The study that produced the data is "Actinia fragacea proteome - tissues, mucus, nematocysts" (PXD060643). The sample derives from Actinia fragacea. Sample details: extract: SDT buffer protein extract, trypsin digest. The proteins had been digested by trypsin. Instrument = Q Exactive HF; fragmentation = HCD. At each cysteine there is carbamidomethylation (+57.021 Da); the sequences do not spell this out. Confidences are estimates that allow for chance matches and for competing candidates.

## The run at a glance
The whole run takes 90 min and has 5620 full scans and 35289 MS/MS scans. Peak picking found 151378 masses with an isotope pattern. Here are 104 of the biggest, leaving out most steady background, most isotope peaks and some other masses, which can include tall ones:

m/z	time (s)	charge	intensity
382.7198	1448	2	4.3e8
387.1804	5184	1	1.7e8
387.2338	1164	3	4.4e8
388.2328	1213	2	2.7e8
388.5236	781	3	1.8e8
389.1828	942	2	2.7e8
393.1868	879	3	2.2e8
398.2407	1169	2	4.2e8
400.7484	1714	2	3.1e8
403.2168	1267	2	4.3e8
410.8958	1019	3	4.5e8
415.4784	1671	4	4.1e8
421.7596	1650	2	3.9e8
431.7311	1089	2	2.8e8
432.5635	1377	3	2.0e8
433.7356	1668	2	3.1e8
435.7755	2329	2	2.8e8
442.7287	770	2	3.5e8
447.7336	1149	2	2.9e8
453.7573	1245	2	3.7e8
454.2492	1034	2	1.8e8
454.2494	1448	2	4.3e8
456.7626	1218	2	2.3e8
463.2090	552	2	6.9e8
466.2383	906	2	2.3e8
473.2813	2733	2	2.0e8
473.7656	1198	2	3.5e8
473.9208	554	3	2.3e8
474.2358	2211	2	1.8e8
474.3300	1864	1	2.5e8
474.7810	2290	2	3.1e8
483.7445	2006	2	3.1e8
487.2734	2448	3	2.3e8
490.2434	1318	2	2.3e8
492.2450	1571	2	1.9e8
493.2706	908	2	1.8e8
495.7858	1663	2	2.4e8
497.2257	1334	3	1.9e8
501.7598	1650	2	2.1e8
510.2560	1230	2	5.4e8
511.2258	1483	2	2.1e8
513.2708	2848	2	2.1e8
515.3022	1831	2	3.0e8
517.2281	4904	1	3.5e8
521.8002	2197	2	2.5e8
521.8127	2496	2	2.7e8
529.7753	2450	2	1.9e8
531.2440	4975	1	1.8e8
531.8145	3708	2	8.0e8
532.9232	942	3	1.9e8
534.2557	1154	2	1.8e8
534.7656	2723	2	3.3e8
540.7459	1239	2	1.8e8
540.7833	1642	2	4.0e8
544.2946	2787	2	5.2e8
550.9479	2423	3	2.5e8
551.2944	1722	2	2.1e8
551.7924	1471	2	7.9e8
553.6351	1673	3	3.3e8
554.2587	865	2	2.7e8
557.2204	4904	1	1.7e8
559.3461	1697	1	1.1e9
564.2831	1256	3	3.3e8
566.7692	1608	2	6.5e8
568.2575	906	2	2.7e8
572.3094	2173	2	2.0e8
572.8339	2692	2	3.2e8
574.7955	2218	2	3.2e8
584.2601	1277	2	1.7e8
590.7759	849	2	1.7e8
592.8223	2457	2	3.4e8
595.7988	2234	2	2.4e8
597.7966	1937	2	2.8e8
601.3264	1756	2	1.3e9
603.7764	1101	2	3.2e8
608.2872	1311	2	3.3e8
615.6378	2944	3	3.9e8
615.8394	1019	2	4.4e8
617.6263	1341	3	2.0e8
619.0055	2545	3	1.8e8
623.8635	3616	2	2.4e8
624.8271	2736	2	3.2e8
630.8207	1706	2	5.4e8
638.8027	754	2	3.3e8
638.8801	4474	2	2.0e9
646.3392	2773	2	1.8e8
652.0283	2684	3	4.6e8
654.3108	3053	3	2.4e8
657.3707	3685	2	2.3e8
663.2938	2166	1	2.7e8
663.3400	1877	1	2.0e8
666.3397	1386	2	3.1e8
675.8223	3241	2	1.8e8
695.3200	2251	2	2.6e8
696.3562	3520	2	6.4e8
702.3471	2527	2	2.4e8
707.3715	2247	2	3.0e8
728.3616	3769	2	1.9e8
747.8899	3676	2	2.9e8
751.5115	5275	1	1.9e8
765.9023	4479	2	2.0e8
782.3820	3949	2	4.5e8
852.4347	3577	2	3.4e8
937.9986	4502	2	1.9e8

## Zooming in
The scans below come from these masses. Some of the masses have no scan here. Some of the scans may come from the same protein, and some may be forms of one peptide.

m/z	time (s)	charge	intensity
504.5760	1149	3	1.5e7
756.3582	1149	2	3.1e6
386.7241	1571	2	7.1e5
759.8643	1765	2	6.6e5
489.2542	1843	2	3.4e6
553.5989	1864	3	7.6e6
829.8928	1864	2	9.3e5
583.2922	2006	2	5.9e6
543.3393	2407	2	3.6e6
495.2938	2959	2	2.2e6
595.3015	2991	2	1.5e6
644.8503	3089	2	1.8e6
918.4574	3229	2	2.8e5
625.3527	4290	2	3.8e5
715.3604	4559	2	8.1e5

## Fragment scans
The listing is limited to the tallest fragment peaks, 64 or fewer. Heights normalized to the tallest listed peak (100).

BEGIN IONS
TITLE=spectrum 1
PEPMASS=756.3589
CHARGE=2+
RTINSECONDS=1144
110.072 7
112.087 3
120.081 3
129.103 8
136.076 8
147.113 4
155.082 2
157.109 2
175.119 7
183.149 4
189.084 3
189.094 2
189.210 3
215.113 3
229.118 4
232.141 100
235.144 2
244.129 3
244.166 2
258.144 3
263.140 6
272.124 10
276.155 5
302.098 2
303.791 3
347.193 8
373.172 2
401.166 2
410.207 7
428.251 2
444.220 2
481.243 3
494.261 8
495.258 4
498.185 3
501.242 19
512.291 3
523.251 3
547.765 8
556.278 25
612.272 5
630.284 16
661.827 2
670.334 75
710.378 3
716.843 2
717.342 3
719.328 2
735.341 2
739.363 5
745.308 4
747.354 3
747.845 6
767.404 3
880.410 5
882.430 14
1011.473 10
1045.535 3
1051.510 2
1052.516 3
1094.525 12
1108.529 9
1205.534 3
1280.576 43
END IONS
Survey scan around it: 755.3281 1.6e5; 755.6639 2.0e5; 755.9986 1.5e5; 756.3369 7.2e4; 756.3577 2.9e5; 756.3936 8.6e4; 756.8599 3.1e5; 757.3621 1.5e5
Possible identities: {"GDVEPIRDEGPDGR": 0.99}
From: Uncharacterized protein LOC116305851 isoform X1 (LOC116305851, A0A6P8IWC8, Actinia tenebrosa)
What each peak is:
ion	m/z
immonium R-NH3	112.087
internal-GP	155.082
y1-H2O	157.109
y1	175.119
y2-NH3	215.113
internal-VE	229.118
y2	232.141
a3	244.129
b3	272.124
internal-DEG	302.098
a4	373.172
b4	401.166
y4	444.220
y5	501.242
y10-NH3^2+	547.765
y10^2+	556.278
y6-H2O	612.272
y6	630.284
y12^2+	670.334
y13-NH3^2+	719.328
y7	745.308
precursor-H2O^2+	747.354
precursor-NH3^2+	747.845
b7	767.404
b8	882.430
b9	1011.473
y10-NH3	1094.525
b12	1280.576

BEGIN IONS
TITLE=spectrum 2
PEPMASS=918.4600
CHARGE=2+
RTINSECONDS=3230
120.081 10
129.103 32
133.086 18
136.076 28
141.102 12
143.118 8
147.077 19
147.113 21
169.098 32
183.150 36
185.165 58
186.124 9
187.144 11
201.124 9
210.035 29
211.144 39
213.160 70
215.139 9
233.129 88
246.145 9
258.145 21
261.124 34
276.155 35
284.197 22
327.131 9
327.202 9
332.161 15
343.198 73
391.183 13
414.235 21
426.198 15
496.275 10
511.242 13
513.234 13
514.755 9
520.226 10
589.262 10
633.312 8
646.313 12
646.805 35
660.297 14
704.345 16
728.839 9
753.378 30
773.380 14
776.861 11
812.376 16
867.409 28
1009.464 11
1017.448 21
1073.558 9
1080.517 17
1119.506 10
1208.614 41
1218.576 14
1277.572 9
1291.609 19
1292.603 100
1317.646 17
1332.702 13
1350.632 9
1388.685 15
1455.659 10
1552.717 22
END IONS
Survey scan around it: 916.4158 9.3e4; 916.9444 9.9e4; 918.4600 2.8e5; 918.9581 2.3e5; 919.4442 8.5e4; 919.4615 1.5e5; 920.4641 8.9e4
Possible identities: {"IVAPYPDNVYAIEDEK": 0.99}
From: Uncharacterized protein LOC116305851 isoform X1 (LOC116305851, A0A6P8IWC8, Actinia tenebrosa)
What each peak is:
ion	m/z
y1-H2O	129.103
immonium Y	136.076
y1	147.113
a2	185.165
b2	213.160
y2-H2O	258.145
y2	276.155
b3	284.197
internal-PDN	327.131
internal-APY	332.161
y3	391.183
internal-PDNV	426.198
y4	520.226
internal-PDNVY	589.262
y5	633.312
y11^2+	646.805
internal-PDNVYA	660.297
y6	704.345
y13^2+	776.861
y14^2+	812.376
y7	867.409
y9	1080.517
y11	1292.603
y12	1455.659
y13	1552.717

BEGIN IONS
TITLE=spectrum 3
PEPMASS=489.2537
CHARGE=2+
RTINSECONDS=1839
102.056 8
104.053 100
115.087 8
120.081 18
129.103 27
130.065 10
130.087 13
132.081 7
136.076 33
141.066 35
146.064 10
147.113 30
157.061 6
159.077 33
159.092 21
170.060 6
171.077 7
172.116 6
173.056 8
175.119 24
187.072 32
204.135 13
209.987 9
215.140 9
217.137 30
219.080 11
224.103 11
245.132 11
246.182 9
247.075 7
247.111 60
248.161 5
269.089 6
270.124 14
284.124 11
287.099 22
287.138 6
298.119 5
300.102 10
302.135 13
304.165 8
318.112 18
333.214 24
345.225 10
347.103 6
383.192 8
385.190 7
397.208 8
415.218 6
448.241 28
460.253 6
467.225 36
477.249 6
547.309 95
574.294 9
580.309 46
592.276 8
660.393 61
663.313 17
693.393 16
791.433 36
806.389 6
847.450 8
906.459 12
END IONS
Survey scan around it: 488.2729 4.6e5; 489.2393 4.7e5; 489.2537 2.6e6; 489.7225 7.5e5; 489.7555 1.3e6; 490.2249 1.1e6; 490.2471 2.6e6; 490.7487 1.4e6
Possible identities: {"ADMIVDSVK": 0.99}
From: Hematopoietic prostaglandin D synthase-like isoform X1 (LOC116306881, A0A6P8J0A8, Actinia tenebrosa)
What each peak is:
ion	m/z
immonium M	104.053
y1-H2O	129.103
y1-NH3	130.087
y1	147.113
a2	159.077
b2	187.072
internal-MI-CO	217.137
internal-DM-CO	219.080
internal-MI	245.132
y2	246.182
internal-DM	247.075
internal-VDS-H2O	284.124
b3-H2O	300.102
internal-VDS	302.135
b3	318.112
y3	333.214
internal-IVDS	415.218
y4	448.241
y5	547.309
y6	660.393
y7	791.433
y8	906.459

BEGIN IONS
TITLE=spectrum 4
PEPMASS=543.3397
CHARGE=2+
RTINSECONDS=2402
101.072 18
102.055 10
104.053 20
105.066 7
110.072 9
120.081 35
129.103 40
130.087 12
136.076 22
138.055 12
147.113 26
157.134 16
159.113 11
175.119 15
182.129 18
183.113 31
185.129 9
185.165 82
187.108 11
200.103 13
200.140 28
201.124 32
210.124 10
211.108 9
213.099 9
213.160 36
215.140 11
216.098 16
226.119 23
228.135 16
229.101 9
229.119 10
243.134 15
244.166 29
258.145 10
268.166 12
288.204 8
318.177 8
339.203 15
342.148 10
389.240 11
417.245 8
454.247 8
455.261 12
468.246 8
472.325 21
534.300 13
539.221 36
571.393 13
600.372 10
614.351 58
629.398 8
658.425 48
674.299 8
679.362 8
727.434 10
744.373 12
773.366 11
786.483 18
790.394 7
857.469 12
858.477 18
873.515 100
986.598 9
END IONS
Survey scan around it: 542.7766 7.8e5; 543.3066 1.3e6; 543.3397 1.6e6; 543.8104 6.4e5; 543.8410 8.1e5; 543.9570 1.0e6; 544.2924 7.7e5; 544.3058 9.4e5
Possible identities: {"VISQSVAILR": 0.99}
From: Hematopoietic prostaglandin D synthase-like isoform X1 (LOC116306881, A0A6P8J0A8, Actinia tenebrosa)
What each peak is:
ion	m/z
immonium Q	101.072
y1	175.119
a2	185.165
b2	213.160
internal-SVA	258.145
y2	288.204
y4	472.325
y5	571.393
b6	614.351
y6	658.425
y7	786.483
y8	873.515
y9	986.598

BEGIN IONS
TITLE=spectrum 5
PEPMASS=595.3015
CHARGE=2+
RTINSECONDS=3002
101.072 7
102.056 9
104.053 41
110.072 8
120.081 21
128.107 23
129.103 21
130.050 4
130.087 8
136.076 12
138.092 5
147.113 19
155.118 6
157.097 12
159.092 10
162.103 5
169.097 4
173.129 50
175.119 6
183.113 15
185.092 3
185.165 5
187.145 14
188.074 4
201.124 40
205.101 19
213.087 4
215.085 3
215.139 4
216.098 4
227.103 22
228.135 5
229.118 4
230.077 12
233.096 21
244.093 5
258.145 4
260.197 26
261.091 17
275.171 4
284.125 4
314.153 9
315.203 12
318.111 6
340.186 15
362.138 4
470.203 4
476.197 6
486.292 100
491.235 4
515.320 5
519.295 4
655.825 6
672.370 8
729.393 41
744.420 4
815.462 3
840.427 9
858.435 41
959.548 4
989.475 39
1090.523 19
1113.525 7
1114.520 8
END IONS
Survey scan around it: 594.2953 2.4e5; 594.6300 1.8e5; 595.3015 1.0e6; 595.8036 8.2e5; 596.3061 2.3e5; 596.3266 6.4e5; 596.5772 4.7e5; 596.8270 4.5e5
Possible identities: {"VTMEGWPEIK": 0.99}
From: Hematopoietic prostaglandin D synthase-like isoform X1 (LOC116306881, A0A6P8J0A8, Actinia tenebrosa)
What each peak is:
ion	m/z
immonium E	102.056
immonium M	104.053
y1-H2O	129.103
y1-NH3	130.087
y1	147.113
immonium W	159.092
a2	173.129
b2-H2O	183.113
b2	201.124
internal-TM-CO	205.101
internal-TM-H2O	215.085
internal-PE	227.103
internal-TM	233.096
y2	260.197
internal-ME	261.091
b3-H2O	314.153
internal-MEG	318.111
internal-PEI	340.186
internal-TME	362.138
internal-EGWP	470.203
y4	486.292
y5	672.370
y6	729.393
y7-H2O	840.427
y7	858.435
y8	989.475
y9	1090.523

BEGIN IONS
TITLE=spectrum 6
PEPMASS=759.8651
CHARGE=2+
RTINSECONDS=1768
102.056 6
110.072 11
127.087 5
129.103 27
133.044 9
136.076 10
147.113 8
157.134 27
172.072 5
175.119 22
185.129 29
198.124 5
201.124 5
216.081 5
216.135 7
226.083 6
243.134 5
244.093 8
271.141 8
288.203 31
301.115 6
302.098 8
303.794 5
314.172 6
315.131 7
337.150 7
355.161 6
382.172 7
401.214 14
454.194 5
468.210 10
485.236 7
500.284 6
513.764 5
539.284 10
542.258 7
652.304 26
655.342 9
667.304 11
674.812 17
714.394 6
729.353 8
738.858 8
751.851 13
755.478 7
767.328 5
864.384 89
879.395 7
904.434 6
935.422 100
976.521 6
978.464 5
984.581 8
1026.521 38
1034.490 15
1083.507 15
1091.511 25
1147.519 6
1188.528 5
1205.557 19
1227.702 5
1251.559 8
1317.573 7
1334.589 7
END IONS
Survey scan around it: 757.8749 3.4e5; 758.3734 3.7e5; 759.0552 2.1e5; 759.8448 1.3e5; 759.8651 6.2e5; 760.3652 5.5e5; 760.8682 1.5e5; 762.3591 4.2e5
Possible identities: {"ALENGVAPDNAYER": 0.99}
From: Hematopoietic prostaglandin D synthase-like isoform X1 (LOC116306881, A0A6P8J0A8, Actinia tenebrosa)
What each peak is:
ion	m/z
immonium E	102.056
immonium Y	136.076
a2	157.134
internal-NG	172.072
y1	175.119
b2	185.129
internal-EN-H2O	226.083
internal-LE	243.134
internal-EN	244.093
internal-NGV	271.141
internal-ENG	301.115
b3	314.172
y8^2+	468.210
b5	485.236
y5	652.304
b7	655.342
y6	767.328
y7	864.384
y8	935.422
y9	1034.490
y10	1091.511
y11-NH3	1188.528
y11	1205.557
y12-NH3	1317.573
y12	1334.589

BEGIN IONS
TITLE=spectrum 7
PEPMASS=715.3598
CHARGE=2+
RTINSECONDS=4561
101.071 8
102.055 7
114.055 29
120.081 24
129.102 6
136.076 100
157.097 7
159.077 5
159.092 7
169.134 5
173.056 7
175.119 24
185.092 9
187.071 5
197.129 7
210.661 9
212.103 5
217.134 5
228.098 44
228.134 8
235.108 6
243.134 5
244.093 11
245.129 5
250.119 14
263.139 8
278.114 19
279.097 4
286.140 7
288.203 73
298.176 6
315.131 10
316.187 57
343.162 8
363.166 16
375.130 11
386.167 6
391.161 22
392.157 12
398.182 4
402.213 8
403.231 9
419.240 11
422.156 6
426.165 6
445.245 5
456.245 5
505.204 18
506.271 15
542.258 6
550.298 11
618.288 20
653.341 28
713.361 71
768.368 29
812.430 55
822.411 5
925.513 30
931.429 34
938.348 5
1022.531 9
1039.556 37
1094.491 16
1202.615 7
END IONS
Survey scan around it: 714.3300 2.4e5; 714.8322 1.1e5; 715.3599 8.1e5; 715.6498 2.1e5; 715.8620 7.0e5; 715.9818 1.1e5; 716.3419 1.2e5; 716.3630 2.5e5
Possible identities: {"(ac)-ANYNLVYFDLR": 0.99}
From: Hematopoietic prostaglandin D synthase-like isoform X1 (LOC116306881, A0A6P8J0A8, Actinia tenebrosa)
What each peak is:
ion	m/z
b1	114.055
immonium F	120.081
immonium Y	136.076
y1	175.119
b2	228.098
internal-NL	228.134
internal-NY-CO	250.119
internal-VY	263.139
internal-NY	278.114
y2	288.203
a3	363.166
b3	391.161
internal-NYN	392.157
y3	403.231
internal-YFD	426.165
b4	505.204
y4	550.298
b5	618.288
y5	713.361
y6	812.430
y7	925.513
y8-NH3	1022.531
y8	1039.556
y9	1202.615
Probable co-eluting peptide: ADQAMYEELYYDFSPFR, 3+, precursor 715.65. Ions: b2 187.071, b3 315.131, b4 386.167, y3 419.240, y4 506.271, y5 653.341, y6 768.368, y7 931.429, y8 1094.491

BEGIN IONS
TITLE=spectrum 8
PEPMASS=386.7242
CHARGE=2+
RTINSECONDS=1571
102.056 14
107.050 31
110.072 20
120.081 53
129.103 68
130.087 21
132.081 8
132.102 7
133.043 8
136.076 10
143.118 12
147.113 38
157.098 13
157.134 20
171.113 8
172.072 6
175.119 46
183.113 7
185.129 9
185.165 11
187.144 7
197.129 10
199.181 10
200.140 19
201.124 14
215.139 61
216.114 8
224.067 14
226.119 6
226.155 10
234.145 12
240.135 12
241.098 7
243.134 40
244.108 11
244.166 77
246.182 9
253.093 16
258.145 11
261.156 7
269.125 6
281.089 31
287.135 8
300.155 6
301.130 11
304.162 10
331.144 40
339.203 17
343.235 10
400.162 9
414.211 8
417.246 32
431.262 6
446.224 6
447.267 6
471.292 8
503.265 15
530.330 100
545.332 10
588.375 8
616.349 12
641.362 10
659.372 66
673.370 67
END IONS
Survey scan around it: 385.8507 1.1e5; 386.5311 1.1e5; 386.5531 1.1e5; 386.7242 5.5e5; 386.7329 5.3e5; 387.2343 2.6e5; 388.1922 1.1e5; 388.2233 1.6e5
Possible identities: {"VGLCVPK": 0.99}
From: Nose resistant to fluoxetine protein 6-like isoform X2 (LOC116292482, A0A6P8HSQ2, Actinia tenebrosa)
What each peak is:
ion	m/z
a2	129.103
y1-NH3	130.087
immonium C(cam)	133.043
y1	147.113
b2	157.098
y2-H2O	226.155
y2	244.166
internal-GLC	331.144
y3	343.235
y4	503.265
y5	616.349
y6	673.370

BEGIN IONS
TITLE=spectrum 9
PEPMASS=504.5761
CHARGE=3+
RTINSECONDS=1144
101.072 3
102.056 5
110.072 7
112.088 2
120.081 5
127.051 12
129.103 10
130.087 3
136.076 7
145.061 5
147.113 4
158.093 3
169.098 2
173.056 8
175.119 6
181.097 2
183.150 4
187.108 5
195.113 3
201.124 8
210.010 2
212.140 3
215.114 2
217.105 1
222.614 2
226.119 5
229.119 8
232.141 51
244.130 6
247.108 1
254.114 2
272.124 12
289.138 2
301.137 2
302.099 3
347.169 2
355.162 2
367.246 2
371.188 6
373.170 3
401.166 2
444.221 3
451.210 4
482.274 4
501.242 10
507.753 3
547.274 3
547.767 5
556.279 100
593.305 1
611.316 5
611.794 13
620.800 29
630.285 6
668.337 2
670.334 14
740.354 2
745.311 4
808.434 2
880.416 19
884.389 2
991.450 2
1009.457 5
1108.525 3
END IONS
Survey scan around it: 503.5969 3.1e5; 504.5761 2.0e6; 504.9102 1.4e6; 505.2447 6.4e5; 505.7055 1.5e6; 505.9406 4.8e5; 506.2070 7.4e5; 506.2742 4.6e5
Same neutral mass as scan 1, in a different charge state and at about the same time. Shared peaks include scan 1's y1, y2, y4, y5, y6, y7, y10^2+ and y12^2+.
Possible identities: {"GDVEPIRDEGPDGR": 0.99}
From: Uncharacterized protein LOC116305851 isoform X1 (LOC116305851, A0A6P8IWC8, Actinia tenebrosa)
What each peak is:
ion	m/z
immonium E	102.056
immonium R-NH3	112.088
a2	145.061
y1-NH3	158.093
b2	173.056
y1	175.119
internal-VE-CO	201.124
y2-NH3	215.114
y4^2+	222.614
internal-VE	229.119
y2	232.141
a3	244.130
b3-H2O	254.114
b3	272.124
internal-DEG	302.099
y3	347.169
internal-PIR	367.246
a4	373.170
b4	401.166
y4	444.221
y8^2+	451.210
internal-PIRD	482.274
y5	501.242
y9^2+	507.753
y10-H2O^2+	547.274
y10-NH3^2+	547.767
y10^2+	556.279
internal-PIRDE	611.316
y11-H2O^2+	611.794
y11^2+	620.800
y6	630.285
internal-PIRDEG	668.337
y12^2+	670.334
y7	745.311
y8-NH3	884.389

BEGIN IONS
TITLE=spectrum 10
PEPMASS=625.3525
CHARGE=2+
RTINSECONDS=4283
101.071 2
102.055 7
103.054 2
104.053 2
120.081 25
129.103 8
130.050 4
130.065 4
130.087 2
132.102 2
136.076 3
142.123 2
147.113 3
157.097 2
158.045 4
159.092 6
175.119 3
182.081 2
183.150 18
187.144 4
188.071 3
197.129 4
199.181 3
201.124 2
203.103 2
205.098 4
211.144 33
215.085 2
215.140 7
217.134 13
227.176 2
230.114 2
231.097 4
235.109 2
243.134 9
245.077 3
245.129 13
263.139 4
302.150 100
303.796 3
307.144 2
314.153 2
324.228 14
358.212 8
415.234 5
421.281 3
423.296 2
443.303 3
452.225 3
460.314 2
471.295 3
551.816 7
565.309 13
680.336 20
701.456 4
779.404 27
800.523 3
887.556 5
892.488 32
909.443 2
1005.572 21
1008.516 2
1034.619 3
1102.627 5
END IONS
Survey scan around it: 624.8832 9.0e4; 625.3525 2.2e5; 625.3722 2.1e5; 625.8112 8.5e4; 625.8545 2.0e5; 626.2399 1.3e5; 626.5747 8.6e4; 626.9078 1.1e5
Possible identities: {"FPLLVDLYNR": 0.99}
From: Hematopoietic prostaglandin D synthase-like isoform X1 (LOC116306881, A0A6P8J0A8, Actinia tenebrosa)
What each peak is:
ion	m/z
immonium F	120.081
immonium Y	136.076
y1	175.119
a2	217.134
b2	245.129
internal-PLL	324.228
b3	358.212
internal-PLLV	423.296
a4	443.303
y3	452.225
b4	471.295
y9^2+	551.816
y4	565.309
y5	680.336
y6	779.404
y7	892.488
y8	1005.572
y9	1102.627

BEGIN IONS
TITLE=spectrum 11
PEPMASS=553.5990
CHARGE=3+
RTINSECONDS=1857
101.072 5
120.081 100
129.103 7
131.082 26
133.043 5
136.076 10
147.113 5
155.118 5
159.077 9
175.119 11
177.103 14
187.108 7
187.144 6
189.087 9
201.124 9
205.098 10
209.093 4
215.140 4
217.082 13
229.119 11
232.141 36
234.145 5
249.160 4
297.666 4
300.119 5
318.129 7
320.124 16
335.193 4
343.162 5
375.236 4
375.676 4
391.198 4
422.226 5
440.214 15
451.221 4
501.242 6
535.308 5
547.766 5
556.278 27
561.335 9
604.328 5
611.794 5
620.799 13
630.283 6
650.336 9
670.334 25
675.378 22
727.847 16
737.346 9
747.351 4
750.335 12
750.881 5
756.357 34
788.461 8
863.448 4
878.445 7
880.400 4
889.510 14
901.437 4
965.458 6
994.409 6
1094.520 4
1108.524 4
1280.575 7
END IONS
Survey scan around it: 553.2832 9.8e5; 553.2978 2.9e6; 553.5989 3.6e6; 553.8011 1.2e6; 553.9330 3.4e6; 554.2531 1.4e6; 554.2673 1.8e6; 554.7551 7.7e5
Compared with scan 9, the neutral mass is about 147.07 Da heavier. Shared peaks include that scan's y1, y2, y5, y6, y10^2+, y11^2+ and y12^2+. Moved by the same mass: that scan's b2 to 320.124 (b3 here).
Possible identities: {"FGDVEPIRDEGPDGR": 0.99}
From: Uncharacterized protein LOC116305851 isoform X1 (LOC116305851, A0A6P8IWC8, Actinia tenebrosa)
What each peak is:
ion	m/z
immonium F	120.081
y1	175.119
a2	177.103
internal-VE-CO	201.124
b2	205.098
internal-VE	229.119
y2	232.141
b3	320.124
y5	501.242
y10-NH3^2+	547.766
y10^2+	556.278
y11-H2O^2+	611.794
y11^2+	620.799
y6	630.283
y12^2+	670.334
y13^2+	727.847
y14-H2O^2+	747.351
y14^2+	756.357
y10-NH3	1094.520

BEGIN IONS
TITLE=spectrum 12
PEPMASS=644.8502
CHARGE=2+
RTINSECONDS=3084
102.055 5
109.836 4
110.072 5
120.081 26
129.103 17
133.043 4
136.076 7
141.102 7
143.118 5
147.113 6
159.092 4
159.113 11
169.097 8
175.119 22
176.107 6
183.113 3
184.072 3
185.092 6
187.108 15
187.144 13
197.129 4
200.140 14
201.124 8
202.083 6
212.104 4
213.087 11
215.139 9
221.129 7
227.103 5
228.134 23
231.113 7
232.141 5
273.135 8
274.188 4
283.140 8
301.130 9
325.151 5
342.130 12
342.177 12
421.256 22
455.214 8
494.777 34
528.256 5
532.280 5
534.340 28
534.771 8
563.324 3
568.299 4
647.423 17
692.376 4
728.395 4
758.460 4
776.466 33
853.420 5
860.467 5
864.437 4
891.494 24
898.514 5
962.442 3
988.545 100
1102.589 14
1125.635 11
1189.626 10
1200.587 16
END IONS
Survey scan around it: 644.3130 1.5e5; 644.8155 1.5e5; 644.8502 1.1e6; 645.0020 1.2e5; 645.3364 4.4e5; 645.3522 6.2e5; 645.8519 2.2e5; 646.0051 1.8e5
Possible identities: {"VSNPDEIIFVR": 0.99}
From: Uncharacterized protein LOC116305851 isoform X1 (LOC116305851, A0A6P8IWC8, Actinia tenebrosa)
What each peak is:
ion	m/z
immonium E	102.055
immonium F	120.081
a2	159.113
b2-H2O	169.097
y1	175.119
internal-SN-H2O	184.072
internal-PD-CO	185.092
b2	187.108
internal-SN	202.083
internal-NP	212.104
internal-PD	213.087
y2	274.188
b3-H2O	283.140
internal-PDE	342.130
y3	421.256
internal-PDEI	455.214
y8^2+	494.777
y4	534.340
internal-PDEII	568.299
y5	647.423
y6-H2O	758.460
y6	776.466
y7	891.494
y8	988.545
y9	1102.589
y10	1189.626

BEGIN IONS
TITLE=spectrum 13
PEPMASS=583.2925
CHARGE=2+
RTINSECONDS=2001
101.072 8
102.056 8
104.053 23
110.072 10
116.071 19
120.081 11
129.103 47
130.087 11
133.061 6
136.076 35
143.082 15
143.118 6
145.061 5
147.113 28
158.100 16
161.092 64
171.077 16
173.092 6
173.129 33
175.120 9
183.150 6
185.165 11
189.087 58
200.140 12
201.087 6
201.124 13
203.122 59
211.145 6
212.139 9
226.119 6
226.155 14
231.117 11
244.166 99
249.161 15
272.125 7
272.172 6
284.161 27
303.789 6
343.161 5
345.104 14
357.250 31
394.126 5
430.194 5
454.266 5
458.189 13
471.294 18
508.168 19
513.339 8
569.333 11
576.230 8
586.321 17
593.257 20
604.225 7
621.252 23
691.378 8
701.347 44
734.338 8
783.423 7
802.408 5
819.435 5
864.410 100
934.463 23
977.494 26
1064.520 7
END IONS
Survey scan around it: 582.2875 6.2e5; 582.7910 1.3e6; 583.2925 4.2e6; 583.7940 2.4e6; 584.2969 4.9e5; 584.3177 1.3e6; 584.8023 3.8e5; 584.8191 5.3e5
Possible identities: {"TSIYDDNLPK": 0.99}
From: Hematopoietic prostaglandin D synthase-like isoform X1 (LOC116306881, A0A6P8J0A8, Actinia tenebrosa)
What each peak is:
ion	m/z
y1-H2O	129.103
y1-NH3	130.087
immonium Y	136.076
y1	147.113
a2	161.092
b2-H2O	171.077
internal-SI-CO	173.129
internal-LP-CO	183.150
b2	189.087
internal-SI	201.124
internal-LP	211.145
y2-H2O	226.155
y2	244.166
b3-H2O	284.161
internal-DNL	343.161
internal-DDN	345.104
y3	357.250
internal-YDD	394.126
y4-NH3	454.266
internal-DDNL	458.189
y4	471.294
internal-YDDN	508.168
y5	586.321
y6	701.347
y7	864.410
y8	977.494
y9	1064.520

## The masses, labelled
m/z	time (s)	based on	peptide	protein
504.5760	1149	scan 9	GDVEPIRDEGPDGR	Uncharacterized protein LOC116305851 isoform X1 (A0A6P8IWC8)
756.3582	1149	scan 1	GDVEPIRDEGPDGR	Uncharacterized protein LOC116305851 isoform X1 (A0A6P8IWC8)
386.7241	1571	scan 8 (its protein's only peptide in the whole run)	VGLCVPK	Nose resistant to fluoxetine protein 6-like isoform X2 (A0A6P8HSQ2) (rests on one peptide)
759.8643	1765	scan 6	ALENGVAPDNAYER	Hematopoietic prostaglandin D synthase-like isoform X1 (A0A6P8J0A8)
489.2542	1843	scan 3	ADMIVDSVK	Hematopoietic prostaglandin D synthase-like isoform X1 (A0A6P8J0A8)
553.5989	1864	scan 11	FGDVEPIRDEGPDGR	Uncharacterized protein LOC116305851 isoform X1 (A0A6P8IWC8)
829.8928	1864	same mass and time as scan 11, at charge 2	FGDVEPIRDEGPDGR	Uncharacterized protein LOC116305851 isoform X1 (A0A6P8IWC8)
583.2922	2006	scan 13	TSIYDDNLPK	Hematopoietic prostaglandin D synthase-like isoform X1 (A0A6P8J0A8)
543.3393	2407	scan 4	VISQSVAILR	Hematopoietic prostaglandin D synthase-like isoform X1 (A0A6P8J0A8)
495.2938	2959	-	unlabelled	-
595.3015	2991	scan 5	VTMEGWPEIK	Hematopoietic prostaglandin D synthase-like isoform X1 (A0A6P8J0A8)
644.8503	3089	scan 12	VSNPDEIIFVR	Uncharacterized protein LOC116305851 isoform X1 (A0A6P8IWC8)
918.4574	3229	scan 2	IVAPYPDNVYAIEDEK	Uncharacterized protein LOC116305851 isoform X1 (A0A6P8IWC8)
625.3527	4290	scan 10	FPLLVDLYNR	Hematopoietic prostaglandin D synthase-like isoform X1 (A0A6P8J0A8)
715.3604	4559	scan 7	(ac)-ANYNLVYFDLR	Hematopoietic prostaglandin D synthase-like isoform X1 (A0A6P8J0A8)

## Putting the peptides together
- Scans 1, 2, 9, 11 and 12: 4 peptides of Uncharacterized protein LOC116305851 isoform X1 (LOC116305851, A0A6P8IWC8, Actinia tenebrosa). These scans cover residues 11-26, 37-47 and 51-65 of its 409 residues.
- Scans 3, 4, 5, 6, 7, 10 and 13: 7 peptides of Hematopoietic prostaglandin D synthase-like isoform X1 (LOC116306881, A0A6P8J0A8, Actinia tenebrosa). These scans cover residues 2-12, 34-43, 63-72, 75-88, 91-99, 122-131 and 184-193 of its 216 residues.